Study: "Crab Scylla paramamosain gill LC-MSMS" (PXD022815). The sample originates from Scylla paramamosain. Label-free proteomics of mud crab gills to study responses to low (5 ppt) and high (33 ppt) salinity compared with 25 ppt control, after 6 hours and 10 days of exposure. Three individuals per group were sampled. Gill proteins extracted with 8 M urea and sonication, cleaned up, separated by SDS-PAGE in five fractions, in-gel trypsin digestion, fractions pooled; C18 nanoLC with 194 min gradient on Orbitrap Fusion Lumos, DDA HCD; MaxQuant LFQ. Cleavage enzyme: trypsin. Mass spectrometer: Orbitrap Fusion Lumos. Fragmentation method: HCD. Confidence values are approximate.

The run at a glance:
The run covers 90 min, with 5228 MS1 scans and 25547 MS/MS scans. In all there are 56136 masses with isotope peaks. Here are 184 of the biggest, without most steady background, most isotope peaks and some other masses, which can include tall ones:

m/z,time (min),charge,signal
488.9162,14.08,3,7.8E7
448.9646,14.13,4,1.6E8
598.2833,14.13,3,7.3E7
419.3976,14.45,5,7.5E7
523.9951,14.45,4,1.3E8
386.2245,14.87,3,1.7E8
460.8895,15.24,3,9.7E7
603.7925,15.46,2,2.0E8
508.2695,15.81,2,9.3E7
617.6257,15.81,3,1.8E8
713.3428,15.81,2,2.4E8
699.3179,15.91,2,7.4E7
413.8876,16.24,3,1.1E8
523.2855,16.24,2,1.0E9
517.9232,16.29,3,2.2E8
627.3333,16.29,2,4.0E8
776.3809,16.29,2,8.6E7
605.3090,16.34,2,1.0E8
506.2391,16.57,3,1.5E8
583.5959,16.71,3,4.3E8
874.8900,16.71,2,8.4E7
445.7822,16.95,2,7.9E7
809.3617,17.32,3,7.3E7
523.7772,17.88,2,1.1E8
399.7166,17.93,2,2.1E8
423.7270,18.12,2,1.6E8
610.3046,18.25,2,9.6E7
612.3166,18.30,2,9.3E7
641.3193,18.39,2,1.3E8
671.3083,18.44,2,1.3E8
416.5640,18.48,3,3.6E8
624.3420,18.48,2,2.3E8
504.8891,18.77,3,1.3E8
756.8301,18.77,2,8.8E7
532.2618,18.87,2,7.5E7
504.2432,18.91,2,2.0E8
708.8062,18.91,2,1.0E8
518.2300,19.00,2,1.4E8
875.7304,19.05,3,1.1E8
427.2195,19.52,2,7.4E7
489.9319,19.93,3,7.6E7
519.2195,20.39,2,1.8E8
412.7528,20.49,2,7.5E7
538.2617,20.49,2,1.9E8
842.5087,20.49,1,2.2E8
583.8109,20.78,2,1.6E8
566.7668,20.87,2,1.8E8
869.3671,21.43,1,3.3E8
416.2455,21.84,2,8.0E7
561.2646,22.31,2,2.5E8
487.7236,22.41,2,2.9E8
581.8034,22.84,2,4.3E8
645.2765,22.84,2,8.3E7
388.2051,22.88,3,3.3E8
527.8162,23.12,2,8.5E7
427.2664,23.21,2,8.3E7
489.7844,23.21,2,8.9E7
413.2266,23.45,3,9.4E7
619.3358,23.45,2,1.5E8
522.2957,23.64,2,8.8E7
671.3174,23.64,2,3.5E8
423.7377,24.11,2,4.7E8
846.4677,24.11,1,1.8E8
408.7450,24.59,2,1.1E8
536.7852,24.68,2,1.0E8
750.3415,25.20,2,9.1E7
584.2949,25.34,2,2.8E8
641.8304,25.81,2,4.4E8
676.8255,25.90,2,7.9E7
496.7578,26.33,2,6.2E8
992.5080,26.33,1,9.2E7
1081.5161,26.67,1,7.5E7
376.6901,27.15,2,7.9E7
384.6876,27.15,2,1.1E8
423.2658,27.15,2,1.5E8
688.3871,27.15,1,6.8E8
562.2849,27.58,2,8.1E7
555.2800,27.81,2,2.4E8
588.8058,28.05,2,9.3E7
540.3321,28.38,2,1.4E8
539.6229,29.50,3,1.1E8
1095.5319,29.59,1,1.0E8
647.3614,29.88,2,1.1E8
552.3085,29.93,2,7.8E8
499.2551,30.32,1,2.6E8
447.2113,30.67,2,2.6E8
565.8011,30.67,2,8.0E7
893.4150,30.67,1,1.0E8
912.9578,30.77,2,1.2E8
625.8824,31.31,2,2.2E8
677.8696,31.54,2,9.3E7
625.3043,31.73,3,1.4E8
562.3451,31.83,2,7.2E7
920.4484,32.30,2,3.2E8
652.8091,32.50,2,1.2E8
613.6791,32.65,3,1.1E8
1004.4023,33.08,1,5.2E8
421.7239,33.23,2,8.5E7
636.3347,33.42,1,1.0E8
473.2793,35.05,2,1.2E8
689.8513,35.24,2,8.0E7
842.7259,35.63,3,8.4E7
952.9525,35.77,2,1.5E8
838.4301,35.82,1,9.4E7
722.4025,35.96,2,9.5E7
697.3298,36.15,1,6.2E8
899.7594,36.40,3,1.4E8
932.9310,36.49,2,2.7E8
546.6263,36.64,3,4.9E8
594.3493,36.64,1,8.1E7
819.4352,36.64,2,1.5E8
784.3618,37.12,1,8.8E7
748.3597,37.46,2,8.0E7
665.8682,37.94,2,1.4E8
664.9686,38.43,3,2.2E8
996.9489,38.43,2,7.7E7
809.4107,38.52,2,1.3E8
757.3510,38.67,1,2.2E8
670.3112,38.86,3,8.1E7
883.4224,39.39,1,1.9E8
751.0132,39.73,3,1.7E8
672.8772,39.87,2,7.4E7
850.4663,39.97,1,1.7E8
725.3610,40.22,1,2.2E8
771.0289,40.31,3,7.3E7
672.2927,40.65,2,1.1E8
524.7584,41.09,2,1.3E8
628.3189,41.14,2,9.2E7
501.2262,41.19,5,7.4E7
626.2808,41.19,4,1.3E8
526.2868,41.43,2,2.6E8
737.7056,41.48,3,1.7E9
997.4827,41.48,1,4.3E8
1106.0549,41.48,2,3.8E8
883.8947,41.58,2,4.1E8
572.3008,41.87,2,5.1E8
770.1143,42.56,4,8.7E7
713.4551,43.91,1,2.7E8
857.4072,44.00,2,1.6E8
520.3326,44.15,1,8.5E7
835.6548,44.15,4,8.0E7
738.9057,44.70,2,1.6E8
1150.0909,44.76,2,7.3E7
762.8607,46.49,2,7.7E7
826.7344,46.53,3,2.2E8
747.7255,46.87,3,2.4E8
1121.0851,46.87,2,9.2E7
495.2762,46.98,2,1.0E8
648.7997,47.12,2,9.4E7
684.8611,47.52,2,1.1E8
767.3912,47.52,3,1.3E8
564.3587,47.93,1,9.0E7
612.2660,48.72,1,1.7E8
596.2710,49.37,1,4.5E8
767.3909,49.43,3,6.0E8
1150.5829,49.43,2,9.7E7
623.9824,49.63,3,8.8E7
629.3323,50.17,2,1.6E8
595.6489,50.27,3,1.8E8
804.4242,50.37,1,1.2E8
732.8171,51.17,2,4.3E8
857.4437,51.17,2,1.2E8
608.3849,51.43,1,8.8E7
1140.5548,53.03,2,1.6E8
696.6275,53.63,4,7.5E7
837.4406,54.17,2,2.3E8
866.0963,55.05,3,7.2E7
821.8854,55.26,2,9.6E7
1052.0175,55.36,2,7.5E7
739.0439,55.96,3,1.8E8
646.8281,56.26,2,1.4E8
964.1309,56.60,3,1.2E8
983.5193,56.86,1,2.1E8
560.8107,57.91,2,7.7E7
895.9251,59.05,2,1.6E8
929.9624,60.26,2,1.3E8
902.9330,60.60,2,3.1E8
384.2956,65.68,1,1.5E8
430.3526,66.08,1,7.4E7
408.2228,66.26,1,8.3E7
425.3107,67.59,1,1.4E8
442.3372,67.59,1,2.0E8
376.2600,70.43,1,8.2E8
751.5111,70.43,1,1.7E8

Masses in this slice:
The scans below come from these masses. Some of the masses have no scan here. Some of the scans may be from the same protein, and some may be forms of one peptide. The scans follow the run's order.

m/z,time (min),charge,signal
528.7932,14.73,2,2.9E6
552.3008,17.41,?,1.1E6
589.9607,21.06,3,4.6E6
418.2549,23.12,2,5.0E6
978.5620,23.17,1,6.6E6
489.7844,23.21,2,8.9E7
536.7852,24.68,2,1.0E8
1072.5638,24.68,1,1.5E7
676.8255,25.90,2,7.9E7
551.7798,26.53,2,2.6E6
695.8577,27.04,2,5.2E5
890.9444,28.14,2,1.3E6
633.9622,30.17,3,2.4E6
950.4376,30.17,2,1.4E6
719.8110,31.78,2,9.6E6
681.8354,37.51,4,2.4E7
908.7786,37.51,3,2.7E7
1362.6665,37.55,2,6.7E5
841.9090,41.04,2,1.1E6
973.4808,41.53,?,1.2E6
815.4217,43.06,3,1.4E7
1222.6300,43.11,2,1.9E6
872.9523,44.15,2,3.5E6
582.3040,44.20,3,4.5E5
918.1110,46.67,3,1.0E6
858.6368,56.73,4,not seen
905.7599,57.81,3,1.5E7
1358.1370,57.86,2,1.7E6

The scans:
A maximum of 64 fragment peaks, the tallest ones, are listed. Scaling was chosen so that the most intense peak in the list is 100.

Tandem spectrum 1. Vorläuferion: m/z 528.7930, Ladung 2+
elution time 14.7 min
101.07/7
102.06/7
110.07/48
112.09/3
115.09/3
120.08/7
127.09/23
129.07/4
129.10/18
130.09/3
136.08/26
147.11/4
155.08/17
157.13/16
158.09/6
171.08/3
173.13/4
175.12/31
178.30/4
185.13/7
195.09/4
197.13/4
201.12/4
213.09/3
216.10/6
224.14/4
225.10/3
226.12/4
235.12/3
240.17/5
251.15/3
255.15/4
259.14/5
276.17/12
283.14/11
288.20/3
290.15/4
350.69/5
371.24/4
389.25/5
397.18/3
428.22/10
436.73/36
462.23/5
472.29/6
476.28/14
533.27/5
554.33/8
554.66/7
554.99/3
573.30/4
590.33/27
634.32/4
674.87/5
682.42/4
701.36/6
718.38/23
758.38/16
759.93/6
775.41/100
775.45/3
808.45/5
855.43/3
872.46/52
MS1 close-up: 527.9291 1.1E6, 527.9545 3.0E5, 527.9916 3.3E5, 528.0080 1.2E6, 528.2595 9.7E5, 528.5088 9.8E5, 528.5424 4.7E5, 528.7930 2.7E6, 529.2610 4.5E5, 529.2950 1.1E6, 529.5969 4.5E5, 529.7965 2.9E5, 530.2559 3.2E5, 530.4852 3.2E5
What each peak is: y1 175.12, y2 276.17, y3 389.25, y4 476.28, y5 590.33, y6 718.38, y7 775.41, y8 872.46, y8++ 436.73, b2 185.13, y1-NH3 158.09, y2-NH3 259.14, y3-H2O 371.24, y5-NH3 573.30, y6-NH3 701.36, y6-H2O++ 350.69, y7-NH3 758.38, y8-NH3 855.43, y8-NH3++ 428.22, a2 157.13, internal PG-CO 127.09, internal PG 155.08, internal SI-CO 173.13, internal SI 201.12, internal APG 226.12, internal PGQ 283.14, internal PGQN 397.18, imm Q 101.07, imm R-NH3 112.09
Top candidate: LAPGQNSITR
Posterior probability: 99%
Source protein: a variant or close relative of Hemocyanin subunit 1 (A0A0U1ZVT9)

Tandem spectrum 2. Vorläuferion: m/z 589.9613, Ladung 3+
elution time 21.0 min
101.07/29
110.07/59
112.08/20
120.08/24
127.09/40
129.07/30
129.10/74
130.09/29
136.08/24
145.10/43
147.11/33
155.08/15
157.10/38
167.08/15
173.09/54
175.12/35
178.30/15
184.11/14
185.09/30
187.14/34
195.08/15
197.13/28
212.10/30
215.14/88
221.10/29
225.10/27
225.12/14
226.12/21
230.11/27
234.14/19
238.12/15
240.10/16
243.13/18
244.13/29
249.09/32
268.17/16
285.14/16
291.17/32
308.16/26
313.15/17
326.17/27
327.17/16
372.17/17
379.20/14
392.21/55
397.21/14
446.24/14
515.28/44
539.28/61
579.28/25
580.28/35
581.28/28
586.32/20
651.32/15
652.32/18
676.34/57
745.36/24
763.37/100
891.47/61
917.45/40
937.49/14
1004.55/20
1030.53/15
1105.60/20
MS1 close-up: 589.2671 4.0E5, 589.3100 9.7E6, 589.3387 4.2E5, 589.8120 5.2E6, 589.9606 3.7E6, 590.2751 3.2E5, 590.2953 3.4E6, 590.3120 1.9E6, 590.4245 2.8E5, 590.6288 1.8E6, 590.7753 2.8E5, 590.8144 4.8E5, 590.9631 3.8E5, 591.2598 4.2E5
What each peak is: no assignments
Top candidate: unknown

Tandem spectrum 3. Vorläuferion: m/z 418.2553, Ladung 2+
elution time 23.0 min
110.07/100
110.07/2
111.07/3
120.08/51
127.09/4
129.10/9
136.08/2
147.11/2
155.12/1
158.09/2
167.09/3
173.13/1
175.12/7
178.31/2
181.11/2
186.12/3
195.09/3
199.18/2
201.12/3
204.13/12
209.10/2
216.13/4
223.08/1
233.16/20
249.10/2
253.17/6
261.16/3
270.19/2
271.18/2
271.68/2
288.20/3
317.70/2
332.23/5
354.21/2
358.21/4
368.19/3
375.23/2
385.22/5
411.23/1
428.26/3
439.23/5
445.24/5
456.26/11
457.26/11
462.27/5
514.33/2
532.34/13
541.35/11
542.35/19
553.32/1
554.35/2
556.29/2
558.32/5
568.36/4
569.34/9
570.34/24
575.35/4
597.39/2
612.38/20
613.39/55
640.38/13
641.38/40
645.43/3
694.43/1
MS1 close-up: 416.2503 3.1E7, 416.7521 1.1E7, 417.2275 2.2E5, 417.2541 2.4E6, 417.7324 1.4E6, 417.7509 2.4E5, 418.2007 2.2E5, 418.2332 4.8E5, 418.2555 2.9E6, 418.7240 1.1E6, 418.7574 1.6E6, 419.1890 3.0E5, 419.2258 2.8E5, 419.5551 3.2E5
What each peak is: y1 175.12, y2 288.20, y3 375.23, y4 462.27, y5 575.35, b2 261.16, y1-NH3 158.09, y2-H2O 270.19, y2-NH3 271.18, y3-NH3 358.21, y4-NH3 445.24, y5-NH3 558.32, a2 233.16, imm F 120.08
Top candidate: IFLSSIR
Posterior probability: 70%
Other contenders: FLLSK[+43.0058]GK, 5%
The fragments do not clearly separate these candidates.

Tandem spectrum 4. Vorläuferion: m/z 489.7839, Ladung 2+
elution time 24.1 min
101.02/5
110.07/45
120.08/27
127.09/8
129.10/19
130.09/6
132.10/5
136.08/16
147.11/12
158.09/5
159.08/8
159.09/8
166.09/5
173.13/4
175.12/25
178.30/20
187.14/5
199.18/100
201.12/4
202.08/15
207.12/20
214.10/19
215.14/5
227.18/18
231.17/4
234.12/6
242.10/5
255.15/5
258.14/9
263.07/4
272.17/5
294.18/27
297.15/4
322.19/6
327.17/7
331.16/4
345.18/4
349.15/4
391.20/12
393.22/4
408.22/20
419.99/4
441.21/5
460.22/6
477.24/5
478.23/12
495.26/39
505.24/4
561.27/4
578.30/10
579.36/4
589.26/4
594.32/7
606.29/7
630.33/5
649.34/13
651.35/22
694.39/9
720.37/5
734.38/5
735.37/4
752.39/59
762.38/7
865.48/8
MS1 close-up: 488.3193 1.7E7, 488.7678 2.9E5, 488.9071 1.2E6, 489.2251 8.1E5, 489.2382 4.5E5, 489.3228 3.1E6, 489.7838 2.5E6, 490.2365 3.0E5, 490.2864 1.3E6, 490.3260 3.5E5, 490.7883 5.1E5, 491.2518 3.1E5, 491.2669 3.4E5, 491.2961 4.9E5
What each peak is: y1 147.11, y2 294.18, y3 408.22, y4 495.26, y5 594.32, y6 651.35, y7 752.39, y8 865.48, b2 227.18, y1-H2O 129.10, y1-NH3 130.09, y3-NH3 391.20, y4-H2O 477.24, y4-NH3 478.23, y7-H2O 734.38, y7-NH3 735.37, a2 199.18, internal TG 159.08, internal IT-CO 187.14, internal SN 202.08, internal IT 215.14, internal TGV 258.14, internal TGVS 345.18, internal SNF 349.15, imm F 120.08
Top candidate: IITGVSNFK
Posterior probability: 99%
Source protein: a variant or close relative of Hemocyanin subunit 1 (A0A0U1ZVT9)

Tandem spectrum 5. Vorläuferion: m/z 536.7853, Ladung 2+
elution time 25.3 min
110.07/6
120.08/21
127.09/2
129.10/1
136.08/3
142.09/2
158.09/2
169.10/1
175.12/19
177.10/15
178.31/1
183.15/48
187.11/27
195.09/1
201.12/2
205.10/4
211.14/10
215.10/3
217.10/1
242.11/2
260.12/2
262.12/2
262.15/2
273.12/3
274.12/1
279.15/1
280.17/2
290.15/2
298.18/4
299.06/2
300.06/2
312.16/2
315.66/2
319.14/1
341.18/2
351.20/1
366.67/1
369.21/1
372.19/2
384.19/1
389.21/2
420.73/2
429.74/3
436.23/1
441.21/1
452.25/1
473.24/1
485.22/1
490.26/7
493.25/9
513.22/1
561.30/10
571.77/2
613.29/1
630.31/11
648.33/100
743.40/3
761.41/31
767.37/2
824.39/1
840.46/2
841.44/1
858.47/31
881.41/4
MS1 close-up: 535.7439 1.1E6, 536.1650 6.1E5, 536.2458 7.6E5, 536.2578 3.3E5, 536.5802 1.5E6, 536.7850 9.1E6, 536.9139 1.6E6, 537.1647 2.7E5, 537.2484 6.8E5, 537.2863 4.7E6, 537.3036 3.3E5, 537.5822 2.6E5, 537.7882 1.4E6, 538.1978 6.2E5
What each peak is: y1 175.12, y2 290.15, y3 389.21, y4 490.26, y5 561.30, y6 648.33, y7 761.41, y8 858.47, y8++ 429.74, b2 215.10, b3 312.16, y1-NH3 158.09, y2-NH3 273.12, y3-NH3 372.19, y4-NH3 473.24, y7-H2O 743.40, y8-H2O 840.46, y8-NH3 841.44, y8-H2O++ 420.73, a2 187.11, internal PI-CO 183.15, internal IS 201.12, internal PI 211.14, internal SAT-H2O 242.11, internal SAT 260.12, internal PIS-H2O 280.17, internal PIS 298.18, internal PISA 369.21
Top candidate: DVPISATVDR
Posterior probability: 99%
Source protein: a variant or close relative of Hemocyanin subunit 1 (A0A0U1ZVT9)

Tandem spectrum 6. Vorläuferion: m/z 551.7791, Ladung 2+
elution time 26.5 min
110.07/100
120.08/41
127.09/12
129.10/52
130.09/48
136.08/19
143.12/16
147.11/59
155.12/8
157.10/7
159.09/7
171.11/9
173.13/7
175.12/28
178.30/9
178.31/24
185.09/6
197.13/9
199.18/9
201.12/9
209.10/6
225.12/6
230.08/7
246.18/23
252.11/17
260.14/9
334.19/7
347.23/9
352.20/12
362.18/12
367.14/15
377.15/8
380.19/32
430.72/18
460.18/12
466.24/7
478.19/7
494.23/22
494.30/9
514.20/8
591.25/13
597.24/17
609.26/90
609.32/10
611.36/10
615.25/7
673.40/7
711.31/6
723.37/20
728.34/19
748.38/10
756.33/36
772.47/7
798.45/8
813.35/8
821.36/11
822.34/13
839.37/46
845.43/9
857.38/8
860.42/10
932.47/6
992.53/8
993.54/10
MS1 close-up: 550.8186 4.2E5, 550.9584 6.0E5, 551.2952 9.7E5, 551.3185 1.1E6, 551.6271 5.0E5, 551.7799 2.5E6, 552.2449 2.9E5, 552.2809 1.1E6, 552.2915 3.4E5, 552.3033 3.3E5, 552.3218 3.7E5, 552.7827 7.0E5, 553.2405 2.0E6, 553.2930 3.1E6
What each peak is: y1 147.11, y2 246.18, y3 347.23, y4 494.30, y5 609.32, y6 723.37, y7 860.42, y7++ 430.72, b3 380.19, b4 494.23, b5 609.26, b6 756.33, b7 857.38, y1-H2O 129.10, y1-NH3 130.09, b2-H2O 225.12, b5-H2O 591.25, b7-H2O 839.37, a3 352.20, a4 466.24, a6 728.34, internal TV-CO 173.13, internal TV 201.12, internal ND 230.08, internal HN 252.11, internal HND 367.14, internal NDF 377.15, internal NDFT 478.19, internal HNDF 514.20, imm H 110.07, imm F 120.08
Top candidate: [+27.9949]-LTHNDFTVK
Posterior probability: 90%
Source protein: a variant or close relative of Hemocyanin subunit 1 (A0A0U1ZVT9)

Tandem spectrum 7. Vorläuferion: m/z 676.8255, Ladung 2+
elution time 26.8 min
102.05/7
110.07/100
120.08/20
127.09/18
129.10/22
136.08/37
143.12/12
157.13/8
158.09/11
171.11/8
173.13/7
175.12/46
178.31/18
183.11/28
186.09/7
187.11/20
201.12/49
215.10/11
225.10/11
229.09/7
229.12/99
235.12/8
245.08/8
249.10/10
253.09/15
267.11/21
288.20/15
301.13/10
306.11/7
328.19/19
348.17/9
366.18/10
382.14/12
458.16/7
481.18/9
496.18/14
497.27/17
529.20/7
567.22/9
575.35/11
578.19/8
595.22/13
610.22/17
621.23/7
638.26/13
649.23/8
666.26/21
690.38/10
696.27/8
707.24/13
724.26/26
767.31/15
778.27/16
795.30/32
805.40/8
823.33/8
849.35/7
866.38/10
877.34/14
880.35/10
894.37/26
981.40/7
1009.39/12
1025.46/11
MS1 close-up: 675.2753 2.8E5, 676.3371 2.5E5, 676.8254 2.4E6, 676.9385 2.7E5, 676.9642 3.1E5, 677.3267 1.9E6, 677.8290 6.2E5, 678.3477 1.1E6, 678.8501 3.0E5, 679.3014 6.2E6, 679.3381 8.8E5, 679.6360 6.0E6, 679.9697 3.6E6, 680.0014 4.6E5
What each peak is: y4 497.27, y9 1025.46, b2 229.12, b3 328.19, a2 201.12, internal HEV-H2O 348.17, internal HEV 366.18, internal DHE 382.14, internal NNND 458.16, internal NNDH 481.18, internal NDHE 496.18, imm E 102.05, imm H 110.07
Top candidate: IDVANNNDHEVL
Posterior probability: 45%
Source protein: a variant or close relative of Hemocyanin subunit 1 (A0A0U1ZVT9), if the peptide is right

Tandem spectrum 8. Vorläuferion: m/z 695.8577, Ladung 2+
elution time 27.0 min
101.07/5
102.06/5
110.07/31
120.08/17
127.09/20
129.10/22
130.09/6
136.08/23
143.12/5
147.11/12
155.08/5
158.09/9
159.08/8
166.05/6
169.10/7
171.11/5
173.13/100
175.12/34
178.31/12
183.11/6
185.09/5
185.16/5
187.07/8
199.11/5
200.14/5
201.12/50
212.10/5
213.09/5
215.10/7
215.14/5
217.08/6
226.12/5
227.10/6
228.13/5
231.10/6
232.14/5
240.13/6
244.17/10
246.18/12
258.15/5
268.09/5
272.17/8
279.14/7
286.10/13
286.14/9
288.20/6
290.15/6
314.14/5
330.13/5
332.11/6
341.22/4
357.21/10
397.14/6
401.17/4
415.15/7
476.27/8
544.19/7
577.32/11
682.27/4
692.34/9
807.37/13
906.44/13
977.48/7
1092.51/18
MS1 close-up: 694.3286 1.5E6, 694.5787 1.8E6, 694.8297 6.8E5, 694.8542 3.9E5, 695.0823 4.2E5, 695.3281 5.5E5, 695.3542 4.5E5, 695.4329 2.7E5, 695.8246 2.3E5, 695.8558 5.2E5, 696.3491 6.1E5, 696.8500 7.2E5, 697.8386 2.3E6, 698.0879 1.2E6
What each peak is: y1 147.11, y2 246.18, y4 476.27, y5 577.32, y6 692.34, y7 807.37, y8 906.44, y9 977.48, b2 201.12, y1-H2O 129.10, y1-NH3 130.09, y3-H2O 357.21, b2-H2O 183.11, a2 173.13, internal AVD 286.14, internal VDD 330.13, internal DDT 332.11, internal AVDD 401.17, imm E 102.06
Top candidate: SLVNAVDDTTEVK
Posterior probability: 99%
Source protein: a variant or close relative of Hemocyanin subunit 1 (A0A0U1ZVT9)

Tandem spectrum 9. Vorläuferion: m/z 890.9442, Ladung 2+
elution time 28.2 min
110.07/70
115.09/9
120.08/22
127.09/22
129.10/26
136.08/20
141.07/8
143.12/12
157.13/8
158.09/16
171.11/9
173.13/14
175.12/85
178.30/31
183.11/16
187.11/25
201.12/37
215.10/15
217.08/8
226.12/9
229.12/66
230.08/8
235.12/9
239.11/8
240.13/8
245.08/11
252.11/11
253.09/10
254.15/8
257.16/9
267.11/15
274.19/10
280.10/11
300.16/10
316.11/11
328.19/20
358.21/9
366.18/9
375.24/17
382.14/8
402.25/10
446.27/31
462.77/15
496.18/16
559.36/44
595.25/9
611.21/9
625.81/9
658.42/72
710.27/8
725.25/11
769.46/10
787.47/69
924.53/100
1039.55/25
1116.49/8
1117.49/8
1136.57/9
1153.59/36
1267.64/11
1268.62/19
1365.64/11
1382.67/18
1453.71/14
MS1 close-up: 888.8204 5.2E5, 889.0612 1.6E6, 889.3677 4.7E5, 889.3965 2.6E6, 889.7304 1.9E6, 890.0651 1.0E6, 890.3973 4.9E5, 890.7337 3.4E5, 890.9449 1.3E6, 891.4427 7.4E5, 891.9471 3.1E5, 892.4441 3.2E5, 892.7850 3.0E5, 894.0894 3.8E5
What each peak is: y1 175.12, y2 274.19, y3 375.24, y4 446.27, y5 559.36, y6 658.42, y7 787.47, y8 924.53, y8++ 462.77, y9 1039.55, y10 1153.59, y11 1268.62, y12 1382.67, y13 1453.71, b2 229.12, b3 328.19, y1-NH3 158.09, y2-NH3 257.16, y3-NH3 358.21, y7-H2O 769.46, y10-NH3 1136.57, y11-H2O++ 625.81, y12-NH3 1365.64, a2 201.12, internal VA-CO 143.12, internal VA 171.11, internal DV-CO 187.11, internal DV 215.10, internal NN[+0.9840] 230.08, internal HE-CO 239.11, internal DH 253.09, internal HE 267.11, internal HEV 366.18, internal DHE 382.14, internal NDHE 496.18, imm H 110.07
Top candidate: IDVANN[+0.9840]NDHEVLATVR
Posterior probability: 95%
Other contenders: IDVAN[+0.9840]NNDHEVLATVR, 5%
Same sequence; the site is what is uncertain.
Source protein: a variant or close relative of Hemocyanin subunit 1 (A0A0U1ZVT9)

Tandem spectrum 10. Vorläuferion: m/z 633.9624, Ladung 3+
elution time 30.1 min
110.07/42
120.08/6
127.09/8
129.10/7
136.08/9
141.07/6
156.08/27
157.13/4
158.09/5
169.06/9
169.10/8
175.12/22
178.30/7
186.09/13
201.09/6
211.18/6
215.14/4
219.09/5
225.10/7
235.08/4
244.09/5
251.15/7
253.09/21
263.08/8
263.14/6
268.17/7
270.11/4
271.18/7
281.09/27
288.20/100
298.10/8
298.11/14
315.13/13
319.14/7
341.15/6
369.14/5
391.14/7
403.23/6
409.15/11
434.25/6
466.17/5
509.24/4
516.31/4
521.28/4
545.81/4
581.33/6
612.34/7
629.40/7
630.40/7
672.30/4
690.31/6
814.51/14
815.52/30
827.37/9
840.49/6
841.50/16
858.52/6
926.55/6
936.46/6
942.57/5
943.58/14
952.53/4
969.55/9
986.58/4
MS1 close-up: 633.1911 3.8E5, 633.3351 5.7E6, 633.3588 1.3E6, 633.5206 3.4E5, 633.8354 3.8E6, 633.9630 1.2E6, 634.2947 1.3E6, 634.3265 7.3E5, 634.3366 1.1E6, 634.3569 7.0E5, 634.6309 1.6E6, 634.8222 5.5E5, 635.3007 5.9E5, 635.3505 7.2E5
What each peak is: y1 156.08, y2 319.14, y5 690.31, y6 827.37, b2 186.09, b3 315.13, y5-H2O 672.30, b2-NH3 169.06, b3-NH3 298.10, b4-NH3 369.14, a2 158.09, internal HLEE 509.24, imm H 110.07, imm Y 136.08
Top candidate: ANEALTSGSELHLEEYH
Posterior probability: 90%
Source protein: a variant or close relative of Hemocyanin subunit 1 (A0A0U1ZVT9)

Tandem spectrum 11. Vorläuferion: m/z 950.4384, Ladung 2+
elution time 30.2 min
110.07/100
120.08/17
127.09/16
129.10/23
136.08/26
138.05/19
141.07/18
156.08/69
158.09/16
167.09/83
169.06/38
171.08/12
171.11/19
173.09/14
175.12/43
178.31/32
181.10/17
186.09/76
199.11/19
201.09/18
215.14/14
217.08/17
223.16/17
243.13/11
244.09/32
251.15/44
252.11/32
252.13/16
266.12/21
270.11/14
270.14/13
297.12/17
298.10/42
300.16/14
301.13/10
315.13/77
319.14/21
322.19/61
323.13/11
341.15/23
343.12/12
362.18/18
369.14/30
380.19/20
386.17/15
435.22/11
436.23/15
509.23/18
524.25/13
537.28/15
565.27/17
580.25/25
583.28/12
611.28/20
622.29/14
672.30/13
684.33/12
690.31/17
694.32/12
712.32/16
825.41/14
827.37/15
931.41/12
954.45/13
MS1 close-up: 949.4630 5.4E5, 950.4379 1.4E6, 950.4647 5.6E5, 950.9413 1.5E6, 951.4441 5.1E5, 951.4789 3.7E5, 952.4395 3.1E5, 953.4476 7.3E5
Same neutral mass as scan 10, in a different charge state and at about the same time. Shared peaks include that scan's b2, b3, y1, y2, y5 and y6.
What each peak is: y1 156.08, y2 319.14, y5 690.31, y6 827.37, b2 186.09, b3 315.13, b4 386.17, y2-H2O 301.13, y5-H2O 672.30, b2-NH3 169.06, b3-H2O 297.12, b3-NH3 298.10, b4-NH3 369.14, a2 158.09, internal ELH-H2O 362.18, internal ELH 380.19, internal HLEE 509.23, imm H 110.07, imm Y 136.08
Top candidate: ANEALTSGSELHLEEYH
Posterior probability: 80%
Source protein: a variant or close relative of Hemocyanin subunit 1 (A0A0U1ZVT9), if the peptide is right

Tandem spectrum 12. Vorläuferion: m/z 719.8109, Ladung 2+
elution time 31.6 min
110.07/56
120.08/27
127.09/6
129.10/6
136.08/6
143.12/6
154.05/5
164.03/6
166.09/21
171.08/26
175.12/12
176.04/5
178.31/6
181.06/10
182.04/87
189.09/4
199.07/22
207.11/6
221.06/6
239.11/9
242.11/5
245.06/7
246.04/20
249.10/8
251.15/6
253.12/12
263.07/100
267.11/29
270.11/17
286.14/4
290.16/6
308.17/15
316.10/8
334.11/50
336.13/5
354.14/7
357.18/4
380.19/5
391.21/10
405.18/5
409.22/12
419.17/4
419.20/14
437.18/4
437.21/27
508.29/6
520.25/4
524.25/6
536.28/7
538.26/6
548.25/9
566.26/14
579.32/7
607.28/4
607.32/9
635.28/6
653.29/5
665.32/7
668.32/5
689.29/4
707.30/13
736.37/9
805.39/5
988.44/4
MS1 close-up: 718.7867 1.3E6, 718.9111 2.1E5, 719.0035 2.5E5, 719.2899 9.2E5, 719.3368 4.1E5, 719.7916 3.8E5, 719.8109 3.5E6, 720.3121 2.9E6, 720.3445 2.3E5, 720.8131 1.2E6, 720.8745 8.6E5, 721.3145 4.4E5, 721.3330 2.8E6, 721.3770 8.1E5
What each peak is: y1 166.09, y2 253.12, y6 707.30, b2 263.07, b3 334.11, y6-H2O 689.29, y9-H2O 988.44, y12-H2O++ 653.29, b2-CH4SO 199.07, b2-H2O 245.06, b3-CH4SO 270.11, b3-H2O 316.10, b7-CH4SO 668.32, internal VEG 286.14, internal GLH 308.17, internal HES-H2O 336.13, internal HES 354.14, internal AVEG 357.18, internal LHE 380.19, internal EGLH 437.21, imm H 110.07, imm F 120.08
Top candidate: DM[+15.9949]AVEGLHESTSF
Posterior probability: 80%
Source protein: a variant or close relative of Hemocyanin subunit 1 (A0A0U1ZVT9), if the peptide is right

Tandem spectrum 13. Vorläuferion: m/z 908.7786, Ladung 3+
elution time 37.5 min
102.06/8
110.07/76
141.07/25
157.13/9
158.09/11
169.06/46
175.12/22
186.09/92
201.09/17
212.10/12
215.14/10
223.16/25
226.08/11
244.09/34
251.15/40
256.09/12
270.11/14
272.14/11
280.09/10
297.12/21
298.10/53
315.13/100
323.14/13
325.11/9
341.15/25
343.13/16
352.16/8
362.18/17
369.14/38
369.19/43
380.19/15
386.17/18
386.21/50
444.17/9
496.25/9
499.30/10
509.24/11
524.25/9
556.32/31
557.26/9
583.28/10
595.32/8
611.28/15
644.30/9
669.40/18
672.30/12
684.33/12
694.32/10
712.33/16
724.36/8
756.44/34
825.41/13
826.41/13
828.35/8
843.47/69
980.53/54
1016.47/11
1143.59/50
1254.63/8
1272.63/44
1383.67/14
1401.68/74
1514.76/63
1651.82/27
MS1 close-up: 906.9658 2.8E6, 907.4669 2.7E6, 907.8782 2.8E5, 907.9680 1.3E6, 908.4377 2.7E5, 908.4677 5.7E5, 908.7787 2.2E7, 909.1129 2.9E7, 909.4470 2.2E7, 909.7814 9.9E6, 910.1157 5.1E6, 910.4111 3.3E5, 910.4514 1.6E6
Against scan 10, the neutral mass is about 824.45 Da heavier. The peaks in common include that scan's b2 and b3. Moved by the same mass: scan 10's y1 to 980.53 (y9 here), y2 to 1143.59 (y10 here), y5 to 1514.76 (y13 here), y6 to 1651.82 (y14 here).
What each peak is: y1 175.12, y3 386.21, y4 499.30, y5 556.32, y6 669.40, y7 756.44, y8 843.47, y9 980.53, y10 1143.59, y11 1272.63, y12 1401.68, y13 1514.76, y14 1651.82, y14++ 826.41, b2 186.09, b3 315.13, b4 386.17, y2-NH3 272.14, y3-NH3 369.19, y11-H2O 1254.63, y12-H2O 1383.67, b2-NH3 169.06, b3-H2O 297.12, b3-NH3 298.10, b4-NH3 369.14, a2 158.09, internal EA 201.09, internal PN 212.10, internal LT 215.14, internal LH-CO 223.16, internal NE-H2O 226.08, internal NE 244.09, internal LH 251.15, internal ELH-H2O 362.18, internal ELH 380.19, internal HLEE 509.24, imm E 102.06, imm H 110.07
Top candidate: ANEALTSGSELHLEEYHSSLGLPNR
Posterior probability: 99%
Source protein: a variant or close relative of Hemocyanin subunit 1 (A0A0U1ZVT9)

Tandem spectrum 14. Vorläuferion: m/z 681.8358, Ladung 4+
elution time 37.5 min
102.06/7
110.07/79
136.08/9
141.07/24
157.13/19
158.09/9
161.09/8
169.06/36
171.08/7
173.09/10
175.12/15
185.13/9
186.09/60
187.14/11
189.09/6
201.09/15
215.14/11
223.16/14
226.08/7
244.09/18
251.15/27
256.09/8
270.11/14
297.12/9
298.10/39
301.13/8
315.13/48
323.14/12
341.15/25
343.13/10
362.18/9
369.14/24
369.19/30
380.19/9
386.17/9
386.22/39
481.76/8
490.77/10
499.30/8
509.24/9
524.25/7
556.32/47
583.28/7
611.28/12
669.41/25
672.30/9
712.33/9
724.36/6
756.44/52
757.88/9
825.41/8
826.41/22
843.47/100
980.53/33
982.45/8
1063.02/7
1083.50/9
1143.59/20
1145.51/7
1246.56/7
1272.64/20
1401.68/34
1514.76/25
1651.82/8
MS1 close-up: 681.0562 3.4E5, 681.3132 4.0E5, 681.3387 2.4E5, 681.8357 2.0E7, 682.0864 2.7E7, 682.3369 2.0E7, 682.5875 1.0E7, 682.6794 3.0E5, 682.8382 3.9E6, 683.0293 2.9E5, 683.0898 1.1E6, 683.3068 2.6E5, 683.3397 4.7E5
Same neutral mass as scan 13, at another charge and at about the same time. Shared peaks include that scan's y8, y9, y10, y11, y12, y13, y14 and y14++.
What each peak is: y1 175.12, y3 386.22, y4 499.30, y5 556.32, y6 669.41, y7 756.44, y8 843.47, y9 980.53, y9++ 490.77, y10 1143.59, y11 1272.64, y12 1401.68, y13 1514.76, y13++ 757.88, y14 1651.82, y14++ 826.41, y19++ 1063.02, b2 186.09, b3 315.13, b4 386.17, y3-NH3 369.19, y9-H2O++ 481.76, b2-NH3 169.06, b3-H2O 297.12, b3-NH3 298.10, b4-NH3 369.14, a2 158.09, internal AL-CO 157.13, internal TS-CO 161.09, internal TS-H2O 171.08, internal EA-CO 173.09, internal AL 185.13, internal LT-CO 187.14, internal TS 189.09, internal EA 201.09, internal LT 215.14, internal LH-CO 223.16, internal NE-H2O 226.08, internal NE 244.09, internal LH 251.15, internal YH 301.13, internal ELH-H2O 362.18, internal ELH 380.19, internal HLEE 509.24, imm E 102.06, imm H 110.07, imm Y 136.08
Top candidate: ANEALTSGSELHLEEYHSSLGLPNR
Posterior probability: 99%
Source protein: a variant or close relative of Hemocyanin subunit 1 (A0A0U1ZVT9)

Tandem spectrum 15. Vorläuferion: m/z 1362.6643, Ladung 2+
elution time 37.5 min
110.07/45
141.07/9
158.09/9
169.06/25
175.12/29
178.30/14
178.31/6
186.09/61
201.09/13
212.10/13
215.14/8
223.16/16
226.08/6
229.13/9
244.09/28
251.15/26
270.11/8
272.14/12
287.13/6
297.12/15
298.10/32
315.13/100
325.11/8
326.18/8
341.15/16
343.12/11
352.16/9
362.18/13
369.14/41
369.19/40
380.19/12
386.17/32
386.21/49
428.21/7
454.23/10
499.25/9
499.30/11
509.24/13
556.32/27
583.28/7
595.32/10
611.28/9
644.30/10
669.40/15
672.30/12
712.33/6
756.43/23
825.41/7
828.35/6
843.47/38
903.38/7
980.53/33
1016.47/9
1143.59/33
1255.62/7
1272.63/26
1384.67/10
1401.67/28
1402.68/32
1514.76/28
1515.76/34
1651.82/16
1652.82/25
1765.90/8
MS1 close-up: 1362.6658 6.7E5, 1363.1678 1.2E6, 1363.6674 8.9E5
The same neutral mass as scan 14, in a different charge state and at about the same time. Shared peaks include that scan's y7, y8, y9, y10, y11, y12, y13 and y14.
What each peak is: y1 175.12, y3 386.21, y4 499.30, y5 556.32, y6 669.40, y7 756.43, y8 843.47, y9 980.53, y10 1143.59, y11 1272.63, y12 1401.67, y13 1514.76, y14 1651.82, b2 186.09, b3 315.13, b4 386.17, b5 499.25, y2-NH3 272.14, y3-NH3 369.19, b2-NH3 169.06, b3-H2O 297.12, b3-NH3 298.10, b4-NH3 369.14, a2 158.09, a3 287.13, internal EA 201.09, internal PN 212.10, internal LT 215.14, internal LH-CO 223.16, internal NE-H2O 226.08, internal NE 244.09, internal LH 251.15, internal ELH-H2O 362.18, internal ELH 380.19, internal NEAL 428.21, internal HLEE 509.24, imm H 110.07, y12 isotope 1402.68, y13 isotope 1515.76, y14 isotope 1652.82
Top candidate: ANEALTSGSELHLEEYHSSLGLPNR
Posterior probability: 99%
Source protein: a variant or close relative of Hemocyanin subunit 1 (A0A0U1ZVT9)

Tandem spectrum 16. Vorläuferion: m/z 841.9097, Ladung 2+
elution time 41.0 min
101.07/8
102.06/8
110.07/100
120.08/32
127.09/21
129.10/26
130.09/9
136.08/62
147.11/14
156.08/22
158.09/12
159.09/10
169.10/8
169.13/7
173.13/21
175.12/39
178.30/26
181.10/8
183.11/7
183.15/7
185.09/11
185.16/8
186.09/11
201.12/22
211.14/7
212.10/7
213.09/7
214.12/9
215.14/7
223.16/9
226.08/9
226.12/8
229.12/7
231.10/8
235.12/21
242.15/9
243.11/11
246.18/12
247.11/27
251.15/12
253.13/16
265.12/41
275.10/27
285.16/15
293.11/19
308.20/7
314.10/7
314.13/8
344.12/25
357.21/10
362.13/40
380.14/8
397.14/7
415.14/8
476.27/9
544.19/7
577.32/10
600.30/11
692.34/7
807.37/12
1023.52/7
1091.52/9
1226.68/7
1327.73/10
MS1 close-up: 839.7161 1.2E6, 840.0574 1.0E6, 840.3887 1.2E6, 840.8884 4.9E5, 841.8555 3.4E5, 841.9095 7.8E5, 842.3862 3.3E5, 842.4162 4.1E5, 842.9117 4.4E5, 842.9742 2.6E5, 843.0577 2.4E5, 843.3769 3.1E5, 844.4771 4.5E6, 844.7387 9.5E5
Compared with scan 8, the neutral mass is about 292.10 Da heavier. The peaks in common include scan 8's y1, y2, y4, y5, y6 and y7.
What each peak is: y1 147.11, y2 246.18, y4 476.27, y5 577.32, y6 692.34, y7 807.37, y10 1091.52, b2 293.11, b3 380.14, y1-H2O 129.10, y1-NH3 130.09, y3-H2O 357.21, b2-H2O 275.10, b3-H2O 362.13, a1 102.06, a2 265.12, internal VNA 285.16, imm Y 136.08
Top candidate: EYSLVNAVDDTTEVK
Posterior probability: 99%
Source protein: a variant or close relative of Hemocyanin subunit 1 (A0A0U1ZVT9)

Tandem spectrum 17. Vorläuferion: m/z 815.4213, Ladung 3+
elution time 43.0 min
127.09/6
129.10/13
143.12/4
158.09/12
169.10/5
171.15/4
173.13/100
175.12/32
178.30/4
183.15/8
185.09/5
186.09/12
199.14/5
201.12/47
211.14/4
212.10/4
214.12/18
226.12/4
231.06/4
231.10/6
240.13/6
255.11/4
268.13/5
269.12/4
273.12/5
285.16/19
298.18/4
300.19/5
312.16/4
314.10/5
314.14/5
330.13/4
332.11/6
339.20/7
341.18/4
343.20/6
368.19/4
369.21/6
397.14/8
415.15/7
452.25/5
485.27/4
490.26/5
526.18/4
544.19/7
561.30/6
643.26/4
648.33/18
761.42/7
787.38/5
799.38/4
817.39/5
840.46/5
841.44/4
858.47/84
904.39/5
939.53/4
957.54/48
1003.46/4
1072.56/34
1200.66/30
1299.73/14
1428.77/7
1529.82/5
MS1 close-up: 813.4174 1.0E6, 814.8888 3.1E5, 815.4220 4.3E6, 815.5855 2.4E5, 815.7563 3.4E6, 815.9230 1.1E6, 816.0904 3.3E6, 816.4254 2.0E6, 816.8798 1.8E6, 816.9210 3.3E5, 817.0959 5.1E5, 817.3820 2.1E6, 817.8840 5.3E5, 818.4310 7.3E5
Relative to scan 8, the neutral mass is about 1053.54 Da heavier. Shared peaks include scan 8's b2. Shifted by that mass: scan 8's y1 to 1200.66 (y11 here), y2 to 1299.73 (y12 here), y4 to 1529.82 (y14 here).
What each peak is: y1 175.12, y4 490.26, y5 561.30, y6 648.33, y7 761.42, y8 858.47, y9 957.54, y10 1072.56, y11 1200.66, y12 1299.73, y13 1428.77, y14 1529.82, b2 201.12, b3 300.19, b5 485.27, y1-NH3 158.09, y2-NH3 273.12, y8-H2O 840.46, y8-NH3 841.44, y9-H2O 939.53, a2 173.13, internal PI-CO 183.15, internal NA 186.09, internal PI 211.14, internal VN 214.12, internal DD 231.06, internal TE 231.10, internal VNA 285.16, internal PIS 298.18, internal DVP 312.16, internal DDT-H2O 314.10, internal VDD 330.13, internal DDT 332.11, internal VKD 343.20, internal PISA 369.21
Top candidate: SLVNAVDDTTEVKDVPISATVDR
Posterior probability: 99%
Source protein: a variant or close relative of Hemocyanin subunit 1 (A0A0U1ZVT9)

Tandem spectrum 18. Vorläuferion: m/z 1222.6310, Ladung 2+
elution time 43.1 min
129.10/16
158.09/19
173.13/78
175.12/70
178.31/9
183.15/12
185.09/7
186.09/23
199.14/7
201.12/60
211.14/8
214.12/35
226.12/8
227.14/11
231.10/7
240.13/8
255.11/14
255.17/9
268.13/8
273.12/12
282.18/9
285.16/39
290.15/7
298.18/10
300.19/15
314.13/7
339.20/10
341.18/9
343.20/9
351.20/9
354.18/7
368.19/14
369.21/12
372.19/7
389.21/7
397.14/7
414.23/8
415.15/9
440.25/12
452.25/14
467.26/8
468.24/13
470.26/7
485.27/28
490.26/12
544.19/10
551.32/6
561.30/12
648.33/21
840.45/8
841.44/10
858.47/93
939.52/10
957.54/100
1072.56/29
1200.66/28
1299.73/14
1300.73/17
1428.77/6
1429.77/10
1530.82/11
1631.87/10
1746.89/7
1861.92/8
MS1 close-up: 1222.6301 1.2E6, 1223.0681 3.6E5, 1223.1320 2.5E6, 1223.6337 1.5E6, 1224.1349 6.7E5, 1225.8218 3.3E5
The same neutral mass as scan 17, in a different charge state and at about the same time. Shared peaks include scan 17's y5, y6, y8, y9, y10, y11, y12 and y13.
What each peak is: y1 175.12, y2 290.15, y3 389.21, y4 490.26, y5 561.30, y6 648.33, y8 858.47, y9 957.54, y10 1072.56, y11 1200.66, y12 1299.73, y13 1428.77, b2 201.12, b3 300.19, b4 414.23, b5 485.27, y1-NH3 158.09, y2-NH3 273.12, y3-NH3 372.19, y8-H2O 840.45, y8-NH3 841.44, y9-H2O 939.52, b3-H2O 282.18, b5-H2O 467.26, b5-NH3 468.24, a2 173.13, internal PI-CO 183.15, internal NA 186.09, internal PI 211.14, internal VN 214.12, internal TE 231.10, internal VNA 285.16, internal PIS 298.18, internal VKD 343.20, internal PISA 369.21, internal KDVP 440.25, internal PISAT 470.26, y12 isotope 1300.73, y13 isotope 1429.77
Top candidate: SLVNAVDDTTEVKDVPISATVDR
Posterior probability: 99%
Source protein: a variant or close relative of Hemocyanin subunit 1 (A0A0U1ZVT9)

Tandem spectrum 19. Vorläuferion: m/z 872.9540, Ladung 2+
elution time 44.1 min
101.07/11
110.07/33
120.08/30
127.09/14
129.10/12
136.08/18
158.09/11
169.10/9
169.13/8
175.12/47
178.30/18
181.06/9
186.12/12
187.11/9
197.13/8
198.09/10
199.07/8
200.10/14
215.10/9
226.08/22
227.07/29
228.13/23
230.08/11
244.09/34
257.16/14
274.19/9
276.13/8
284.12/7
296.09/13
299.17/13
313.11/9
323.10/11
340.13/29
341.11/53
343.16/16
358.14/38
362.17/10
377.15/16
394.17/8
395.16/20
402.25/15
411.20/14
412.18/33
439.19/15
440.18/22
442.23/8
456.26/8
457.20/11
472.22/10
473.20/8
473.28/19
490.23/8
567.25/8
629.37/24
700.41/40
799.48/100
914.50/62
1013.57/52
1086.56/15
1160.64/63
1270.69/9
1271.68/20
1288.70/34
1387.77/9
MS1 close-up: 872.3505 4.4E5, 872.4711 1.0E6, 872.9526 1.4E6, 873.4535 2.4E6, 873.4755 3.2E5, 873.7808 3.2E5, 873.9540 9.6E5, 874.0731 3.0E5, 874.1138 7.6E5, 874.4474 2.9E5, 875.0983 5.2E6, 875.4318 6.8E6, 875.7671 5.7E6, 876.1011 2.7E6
What each peak is: y1 175.12, y2 274.19, y3 402.25, y4 473.28, y6 629.37, y7 700.41, y8 799.48, y9 914.50, y10 1013.57, y11 1160.64, y12 1288.70, y13 1387.77, b2 244.09, b3 358.14, b4 457.20, y1-NH3 158.09, y2-NH3 257.16, y4-NH3 456.26, y12-H2O 1270.69, y12-NH3 1271.68, b2-H2O 226.08, b2-NH3 227.07, b3-H2O 340.13, b3-NH3 341.11, b4-H2O 439.19, b4-NH3 440.18, b5-H2O 567.25, a1 101.07, internal VD-CO 187.11, internal AQ 200.10, internal VD 215.10, internal VQ 228.13, internal DN 230.08, internal QF 276.13, internal VAQ 299.17, internal DVAG 343.16, internal FVD 362.17, internal QFVD 490.23, imm F 120.08
Top candidate: QDNVQFVDVAGVAQVR
Posterior probability: 99%
Source protein: a variant or close relative of Hemocyanin subunit 1 (A0A0U1ZVT9)

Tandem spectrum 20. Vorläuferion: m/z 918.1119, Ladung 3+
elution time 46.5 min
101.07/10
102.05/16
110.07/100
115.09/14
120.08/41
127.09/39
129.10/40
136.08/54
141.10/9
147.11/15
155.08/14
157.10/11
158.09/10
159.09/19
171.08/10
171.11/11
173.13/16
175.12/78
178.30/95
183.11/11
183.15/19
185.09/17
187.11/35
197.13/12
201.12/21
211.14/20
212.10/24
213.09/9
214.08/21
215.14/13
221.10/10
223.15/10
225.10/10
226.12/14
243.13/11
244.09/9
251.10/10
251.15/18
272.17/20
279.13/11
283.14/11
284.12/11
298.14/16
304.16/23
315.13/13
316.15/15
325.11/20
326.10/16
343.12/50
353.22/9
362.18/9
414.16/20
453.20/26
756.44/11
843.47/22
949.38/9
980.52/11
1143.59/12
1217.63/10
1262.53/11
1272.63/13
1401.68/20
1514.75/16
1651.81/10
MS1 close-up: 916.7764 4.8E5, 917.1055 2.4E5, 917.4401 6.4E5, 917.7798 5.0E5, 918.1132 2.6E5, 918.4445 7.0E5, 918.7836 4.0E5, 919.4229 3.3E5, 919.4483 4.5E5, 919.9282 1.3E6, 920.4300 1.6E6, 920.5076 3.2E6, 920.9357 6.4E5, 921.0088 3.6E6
Compared with scan 14, this peptide measures about 28.00 Da heavier. Shared peaks include scan 14's y7, y8, y9, y10, y11, y12, y13 and y14. Moved by the same mass: scan 14's b2 to 214.08, b3 to 343.12, b4 to 414.16.
What each peak is: y1 175.12, y7 756.44, y8 843.47, y9 980.52, y10 1143.59, y11 1272.63, y12 1401.68, y13 1514.75, y14 1651.81, b2 214.08, b3 343.12, b4 414.16, y1-NH3 158.09, b3-H2O 325.11, b3-NH3 326.10, a3 315.13, imm E 102.05, imm H 110.07, imm Y 136.08
Top candidate: [+27.9949]-ANEALTSGSELHLEEYHSSLGLPNR
Posterior probability: 85%
Source protein: a variant or close relative of Hemocyanin subunit 1 (A0A0U1ZVT9)

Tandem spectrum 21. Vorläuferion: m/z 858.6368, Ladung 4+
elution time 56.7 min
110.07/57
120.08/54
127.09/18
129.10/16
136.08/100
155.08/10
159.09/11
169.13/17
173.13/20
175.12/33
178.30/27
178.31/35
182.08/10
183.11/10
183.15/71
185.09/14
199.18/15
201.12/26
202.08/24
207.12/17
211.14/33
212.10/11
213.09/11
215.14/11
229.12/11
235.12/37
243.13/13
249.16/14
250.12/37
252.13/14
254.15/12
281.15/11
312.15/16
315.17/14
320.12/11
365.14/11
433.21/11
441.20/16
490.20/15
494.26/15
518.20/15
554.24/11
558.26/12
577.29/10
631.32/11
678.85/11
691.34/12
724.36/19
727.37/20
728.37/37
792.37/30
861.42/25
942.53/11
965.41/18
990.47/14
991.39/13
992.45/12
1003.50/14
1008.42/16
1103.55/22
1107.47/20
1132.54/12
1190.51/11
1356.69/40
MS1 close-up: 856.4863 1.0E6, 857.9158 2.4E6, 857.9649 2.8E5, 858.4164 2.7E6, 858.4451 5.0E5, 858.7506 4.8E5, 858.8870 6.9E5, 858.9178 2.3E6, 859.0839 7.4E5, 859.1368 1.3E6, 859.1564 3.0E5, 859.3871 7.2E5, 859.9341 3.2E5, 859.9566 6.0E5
What each peak is: y4 558.26, y6 792.37, b2 201.12, b3 315.17, b25+++ 992.45, y1-H2O 129.10, y4-CH4SO 494.26, y5-CH4SO 631.32, y6-CH4SO 728.37, y9-CH4SO 1003.50, y10-CH4SO 1132.54, b2-H2O 183.11, a2 173.13, internal DPV 312.15, internal SNY 365.14, internal PVDE 441.20, internal PVDELH 691.34, imm H 110.07, imm F 120.08, imm Y 136.08, imm W 159.09
Top candidate: LSNYLDPVDELHWDDM[+15.9949]IYEGFAPHTM[+15.9949]YK
Posterior probability: 50%
Source protein: a variant or close relative of Hemocyanin subunit 1 (A0A0U1ZVT9), if the peptide is right

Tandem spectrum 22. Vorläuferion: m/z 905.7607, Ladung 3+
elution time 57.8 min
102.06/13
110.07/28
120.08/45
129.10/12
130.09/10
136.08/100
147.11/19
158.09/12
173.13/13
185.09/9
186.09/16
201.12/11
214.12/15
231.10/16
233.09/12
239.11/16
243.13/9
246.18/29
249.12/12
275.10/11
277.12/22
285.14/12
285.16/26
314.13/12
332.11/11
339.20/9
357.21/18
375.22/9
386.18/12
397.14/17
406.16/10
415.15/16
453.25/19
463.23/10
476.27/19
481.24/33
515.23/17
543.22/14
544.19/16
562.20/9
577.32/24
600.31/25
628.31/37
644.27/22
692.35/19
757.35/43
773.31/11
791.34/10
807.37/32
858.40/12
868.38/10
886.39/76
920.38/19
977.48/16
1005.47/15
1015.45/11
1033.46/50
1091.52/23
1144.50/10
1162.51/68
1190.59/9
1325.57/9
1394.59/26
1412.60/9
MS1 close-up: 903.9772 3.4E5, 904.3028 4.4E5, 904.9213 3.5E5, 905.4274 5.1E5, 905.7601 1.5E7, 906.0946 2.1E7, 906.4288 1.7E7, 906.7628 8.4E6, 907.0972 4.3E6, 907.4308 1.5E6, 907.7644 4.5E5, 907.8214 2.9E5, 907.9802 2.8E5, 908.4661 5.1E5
Relative to scan 16, the neutral mass is about 1032.46 Da heavier. Recurring here: scan 16's y1, y2, y4, y5, y6, y7 and y10. Shifted by that mass: scan 16's b2 to 1325.57 (b10 here), b3 to 1412.60 (b11 here).
What each peak is: y1 147.11, y2 246.18, y3 375.22, y4 476.27, y5 577.32, y6 692.35, y7 807.37, y9 977.48, y10 1091.52, y11 1190.59, b2 243.13, b4 481.24, b5 628.31, b6 757.35, b7 886.39, b8 1033.46, b9 1162.51, b10 1325.57, b11 1412.60, y1-H2O 129.10, y1-NH3 130.09, y3-H2O 357.21, b4-H2O 463.23, b7-H2O 868.38, b8-H2O 1015.45, b9-H2O 1144.50, b11-H2O 1394.59, a4 453.25, a5 600.31, a7 858.40, a8 1005.47, internal NA-CO 158.09, internal SL-CO 173.13, internal NA 186.09, internal SL 201.12, internal VN 214.12, internal ET 231.10, internal TH 239.11, internal FE-CO 249.12, internal FE 277.12, internal HF 285.14, internal VNA 285.16, internal DDT 332.11, internal THF 386.18, internal FEE 406.16, internal ETHF 515.23, internal HFEE 543.22, imm E 102.06, imm H 110.07, imm F 120.08, imm Y 136.08
Top candidate: LETHFEEFEYSLVNAVDDTTEVK
Posterior probability: 99%
Source protein: a variant or close relative of Hemocyanin subunit 1 (A0A0U1ZVT9)

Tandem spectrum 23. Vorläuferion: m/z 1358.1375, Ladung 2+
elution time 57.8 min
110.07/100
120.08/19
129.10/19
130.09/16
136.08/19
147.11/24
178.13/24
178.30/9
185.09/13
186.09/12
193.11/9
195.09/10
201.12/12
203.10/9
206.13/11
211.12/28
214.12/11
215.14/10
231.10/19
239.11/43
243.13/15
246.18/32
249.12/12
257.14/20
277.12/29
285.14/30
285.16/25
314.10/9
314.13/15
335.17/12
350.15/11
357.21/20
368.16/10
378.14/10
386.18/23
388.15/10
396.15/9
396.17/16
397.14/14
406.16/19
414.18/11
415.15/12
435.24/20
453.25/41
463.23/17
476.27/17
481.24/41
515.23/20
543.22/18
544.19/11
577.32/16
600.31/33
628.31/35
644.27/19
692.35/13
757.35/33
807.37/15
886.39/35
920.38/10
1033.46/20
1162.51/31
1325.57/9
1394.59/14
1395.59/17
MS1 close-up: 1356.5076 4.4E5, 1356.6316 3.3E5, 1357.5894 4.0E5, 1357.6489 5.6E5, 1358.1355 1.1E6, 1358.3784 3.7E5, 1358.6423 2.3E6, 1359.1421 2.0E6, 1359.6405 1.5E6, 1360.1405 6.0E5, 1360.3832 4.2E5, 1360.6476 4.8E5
Same neutral mass as scan 22, at another charge and at about the same time. Shared peaks include that scan's b9, b10, y1, y2, y4, y5, y6 and y7.
What each peak is: y1 147.11, y2 246.18, y4 476.27, y5 577.32, y6 692.35, y7 807.37, b2 243.13, b4 481.24, b5 628.31, b6 757.35, b7 886.39, b8 1033.46, b9 1162.51, b10 1325.57, y1-H2O 129.10, y1-NH3 130.09, y3-H2O 357.21, b4-H2O 463.23, b11-H2O 1394.59, a2 215.14, a4 453.25, a5 600.31, internal TT-H2O 185.09, internal NA 186.09, internal SL 201.12, internal TT 203.10, internal TH-CO 211.12, internal VN 214.12, internal ET 231.10, internal TH 239.11, internal FE-CO 249.12, internal HF-CO 257.14, internal FE 277.12, internal HF 285.14, internal VNA 285.16, internal ETH-H2O 350.15, internal ETH 368.16, internal THF 386.18, internal FEE-H2O 388.15, internal HFE-H2O 396.17, internal FEE 406.16, internal HFE 414.18, internal ETHF 515.23, internal HFEE 543.22, imm H 110.07, imm F 120.08, imm Y 136.08, b11-H2O isotope 1395.59
Top candidate: LETHFEEFEYSLVNAVDDTTEVK
Posterior probability: 99%
Source protein: a variant or close relative of Hemocyanin subunit 1 (A0A0U1ZVT9)

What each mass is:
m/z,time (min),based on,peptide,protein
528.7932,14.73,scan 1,LAPGQNSITR,a variant or close relative of Hemocyanin subunit 1 (A0A0U1ZVT9)
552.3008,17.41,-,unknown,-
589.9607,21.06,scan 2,unknown,-
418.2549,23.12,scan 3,IFLSSIR (uncertain),-
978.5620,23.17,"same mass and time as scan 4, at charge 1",IITGVSNFK,a variant or close relative of Hemocyanin subunit 1 (A0A0U1ZVT9)
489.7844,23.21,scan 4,IITGVSNFK,a variant or close relative of Hemocyanin subunit 1 (A0A0U1ZVT9)
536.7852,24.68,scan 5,DVPISATVDR,a variant or close relative of Hemocyanin subunit 1 (A0A0U1ZVT9)
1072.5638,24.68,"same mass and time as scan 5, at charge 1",DVPISATVDR,a variant or close relative of Hemocyanin subunit 1 (A0A0U1ZVT9)
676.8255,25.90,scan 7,IDVANNNDHEVL (only a guess),"a variant or close relative of Hemocyanin subunit 1 (A0A0U1ZVT9), if the peptide is right"
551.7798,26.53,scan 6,[+27.9949]-LTHNDFTVK,a variant or close relative of Hemocyanin subunit 1 (A0A0U1ZVT9)
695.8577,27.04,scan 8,SLVNAVDDTTEVK,a variant or close relative of Hemocyanin subunit 1 (A0A0U1ZVT9)
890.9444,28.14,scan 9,IDVANN[+0.9840]NDHEVLATVR (site uncertain),a variant or close relative of Hemocyanin subunit 1 (A0A0U1ZVT9)
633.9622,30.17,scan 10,ANEALTSGSELHLEEYH,a variant or close relative of Hemocyanin subunit 1 (A0A0U1ZVT9)
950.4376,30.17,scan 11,ANEALTSGSELHLEEYH (uncertain),"a variant or close relative of Hemocyanin subunit 1 (A0A0U1ZVT9), if the peptide is right"
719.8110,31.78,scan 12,DM[+15.9949]AVEGLHESTSF (uncertain),"a variant or close relative of Hemocyanin subunit 1 (A0A0U1ZVT9), if the peptide is right"
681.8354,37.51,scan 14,ANEALTSGSELHLEEYHSSLGLPNR,a variant or close relative of Hemocyanin subunit 1 (A0A0U1ZVT9)
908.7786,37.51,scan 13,ANEALTSGSELHLEEYHSSLGLPNR,a variant or close relative of Hemocyanin subunit 1 (A0A0U1ZVT9)
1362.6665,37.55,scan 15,ANEALTSGSELHLEEYHSSLGLPNR,a variant or close relative of Hemocyanin subunit 1 (A0A0U1ZVT9)
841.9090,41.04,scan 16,EYSLVNAVDDTTEVK,a variant or close relative of Hemocyanin subunit 1 (A0A0U1ZVT9)
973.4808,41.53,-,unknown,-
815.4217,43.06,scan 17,SLVNAVDDTTEVKDVPISATVDR,a variant or close relative of Hemocyanin subunit 1 (A0A0U1ZVT9)
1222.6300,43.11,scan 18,SLVNAVDDTTEVKDVPISATVDR,a variant or close relative of Hemocyanin subunit 1 (A0A0U1ZVT9)
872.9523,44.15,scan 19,QDNVQFVDVAGVAQVR,a variant or close relative of Hemocyanin subunit 1 (A0A0U1ZVT9)
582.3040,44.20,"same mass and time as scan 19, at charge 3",QDNVQFVDVAGVAQVR,a variant or close relative of Hemocyanin subunit 1 (A0A0U1ZVT9)
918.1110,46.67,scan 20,[+27.9949]-ANEALTSGSELHLEEYHSSLGLPNR,a variant or close relative of Hemocyanin subunit 1 (A0A0U1ZVT9)
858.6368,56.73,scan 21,LSNYLDPVDELHWDDM[+15.9949]IYEGFAPHTM[+15.9949]YK (only a guess),"a variant or close relative of Hemocyanin subunit 1 (A0A0U1ZVT9), if the peptide is right"
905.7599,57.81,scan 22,LETHFEEFEYSLVNAVDDTTEVK,a variant or close relative of Hemocyanin subunit 1 (A0A0U1ZVT9)
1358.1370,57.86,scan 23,LETHFEEFEYSLVNAVDDTTEVK,a variant or close relative of Hemocyanin subunit 1 (A0A0U1ZVT9)

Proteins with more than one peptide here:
- Scans 1, 4, 5, 6, 8, 9, 10, 13, 14, 15, 16, 17, 18, 19, 20, 22 and 23: 12 peptides of Hemocyanin subunit 1 (A0A0U1ZVT9) or of its close relatives. Scans 7, 11, 12 and 21 may belong here too.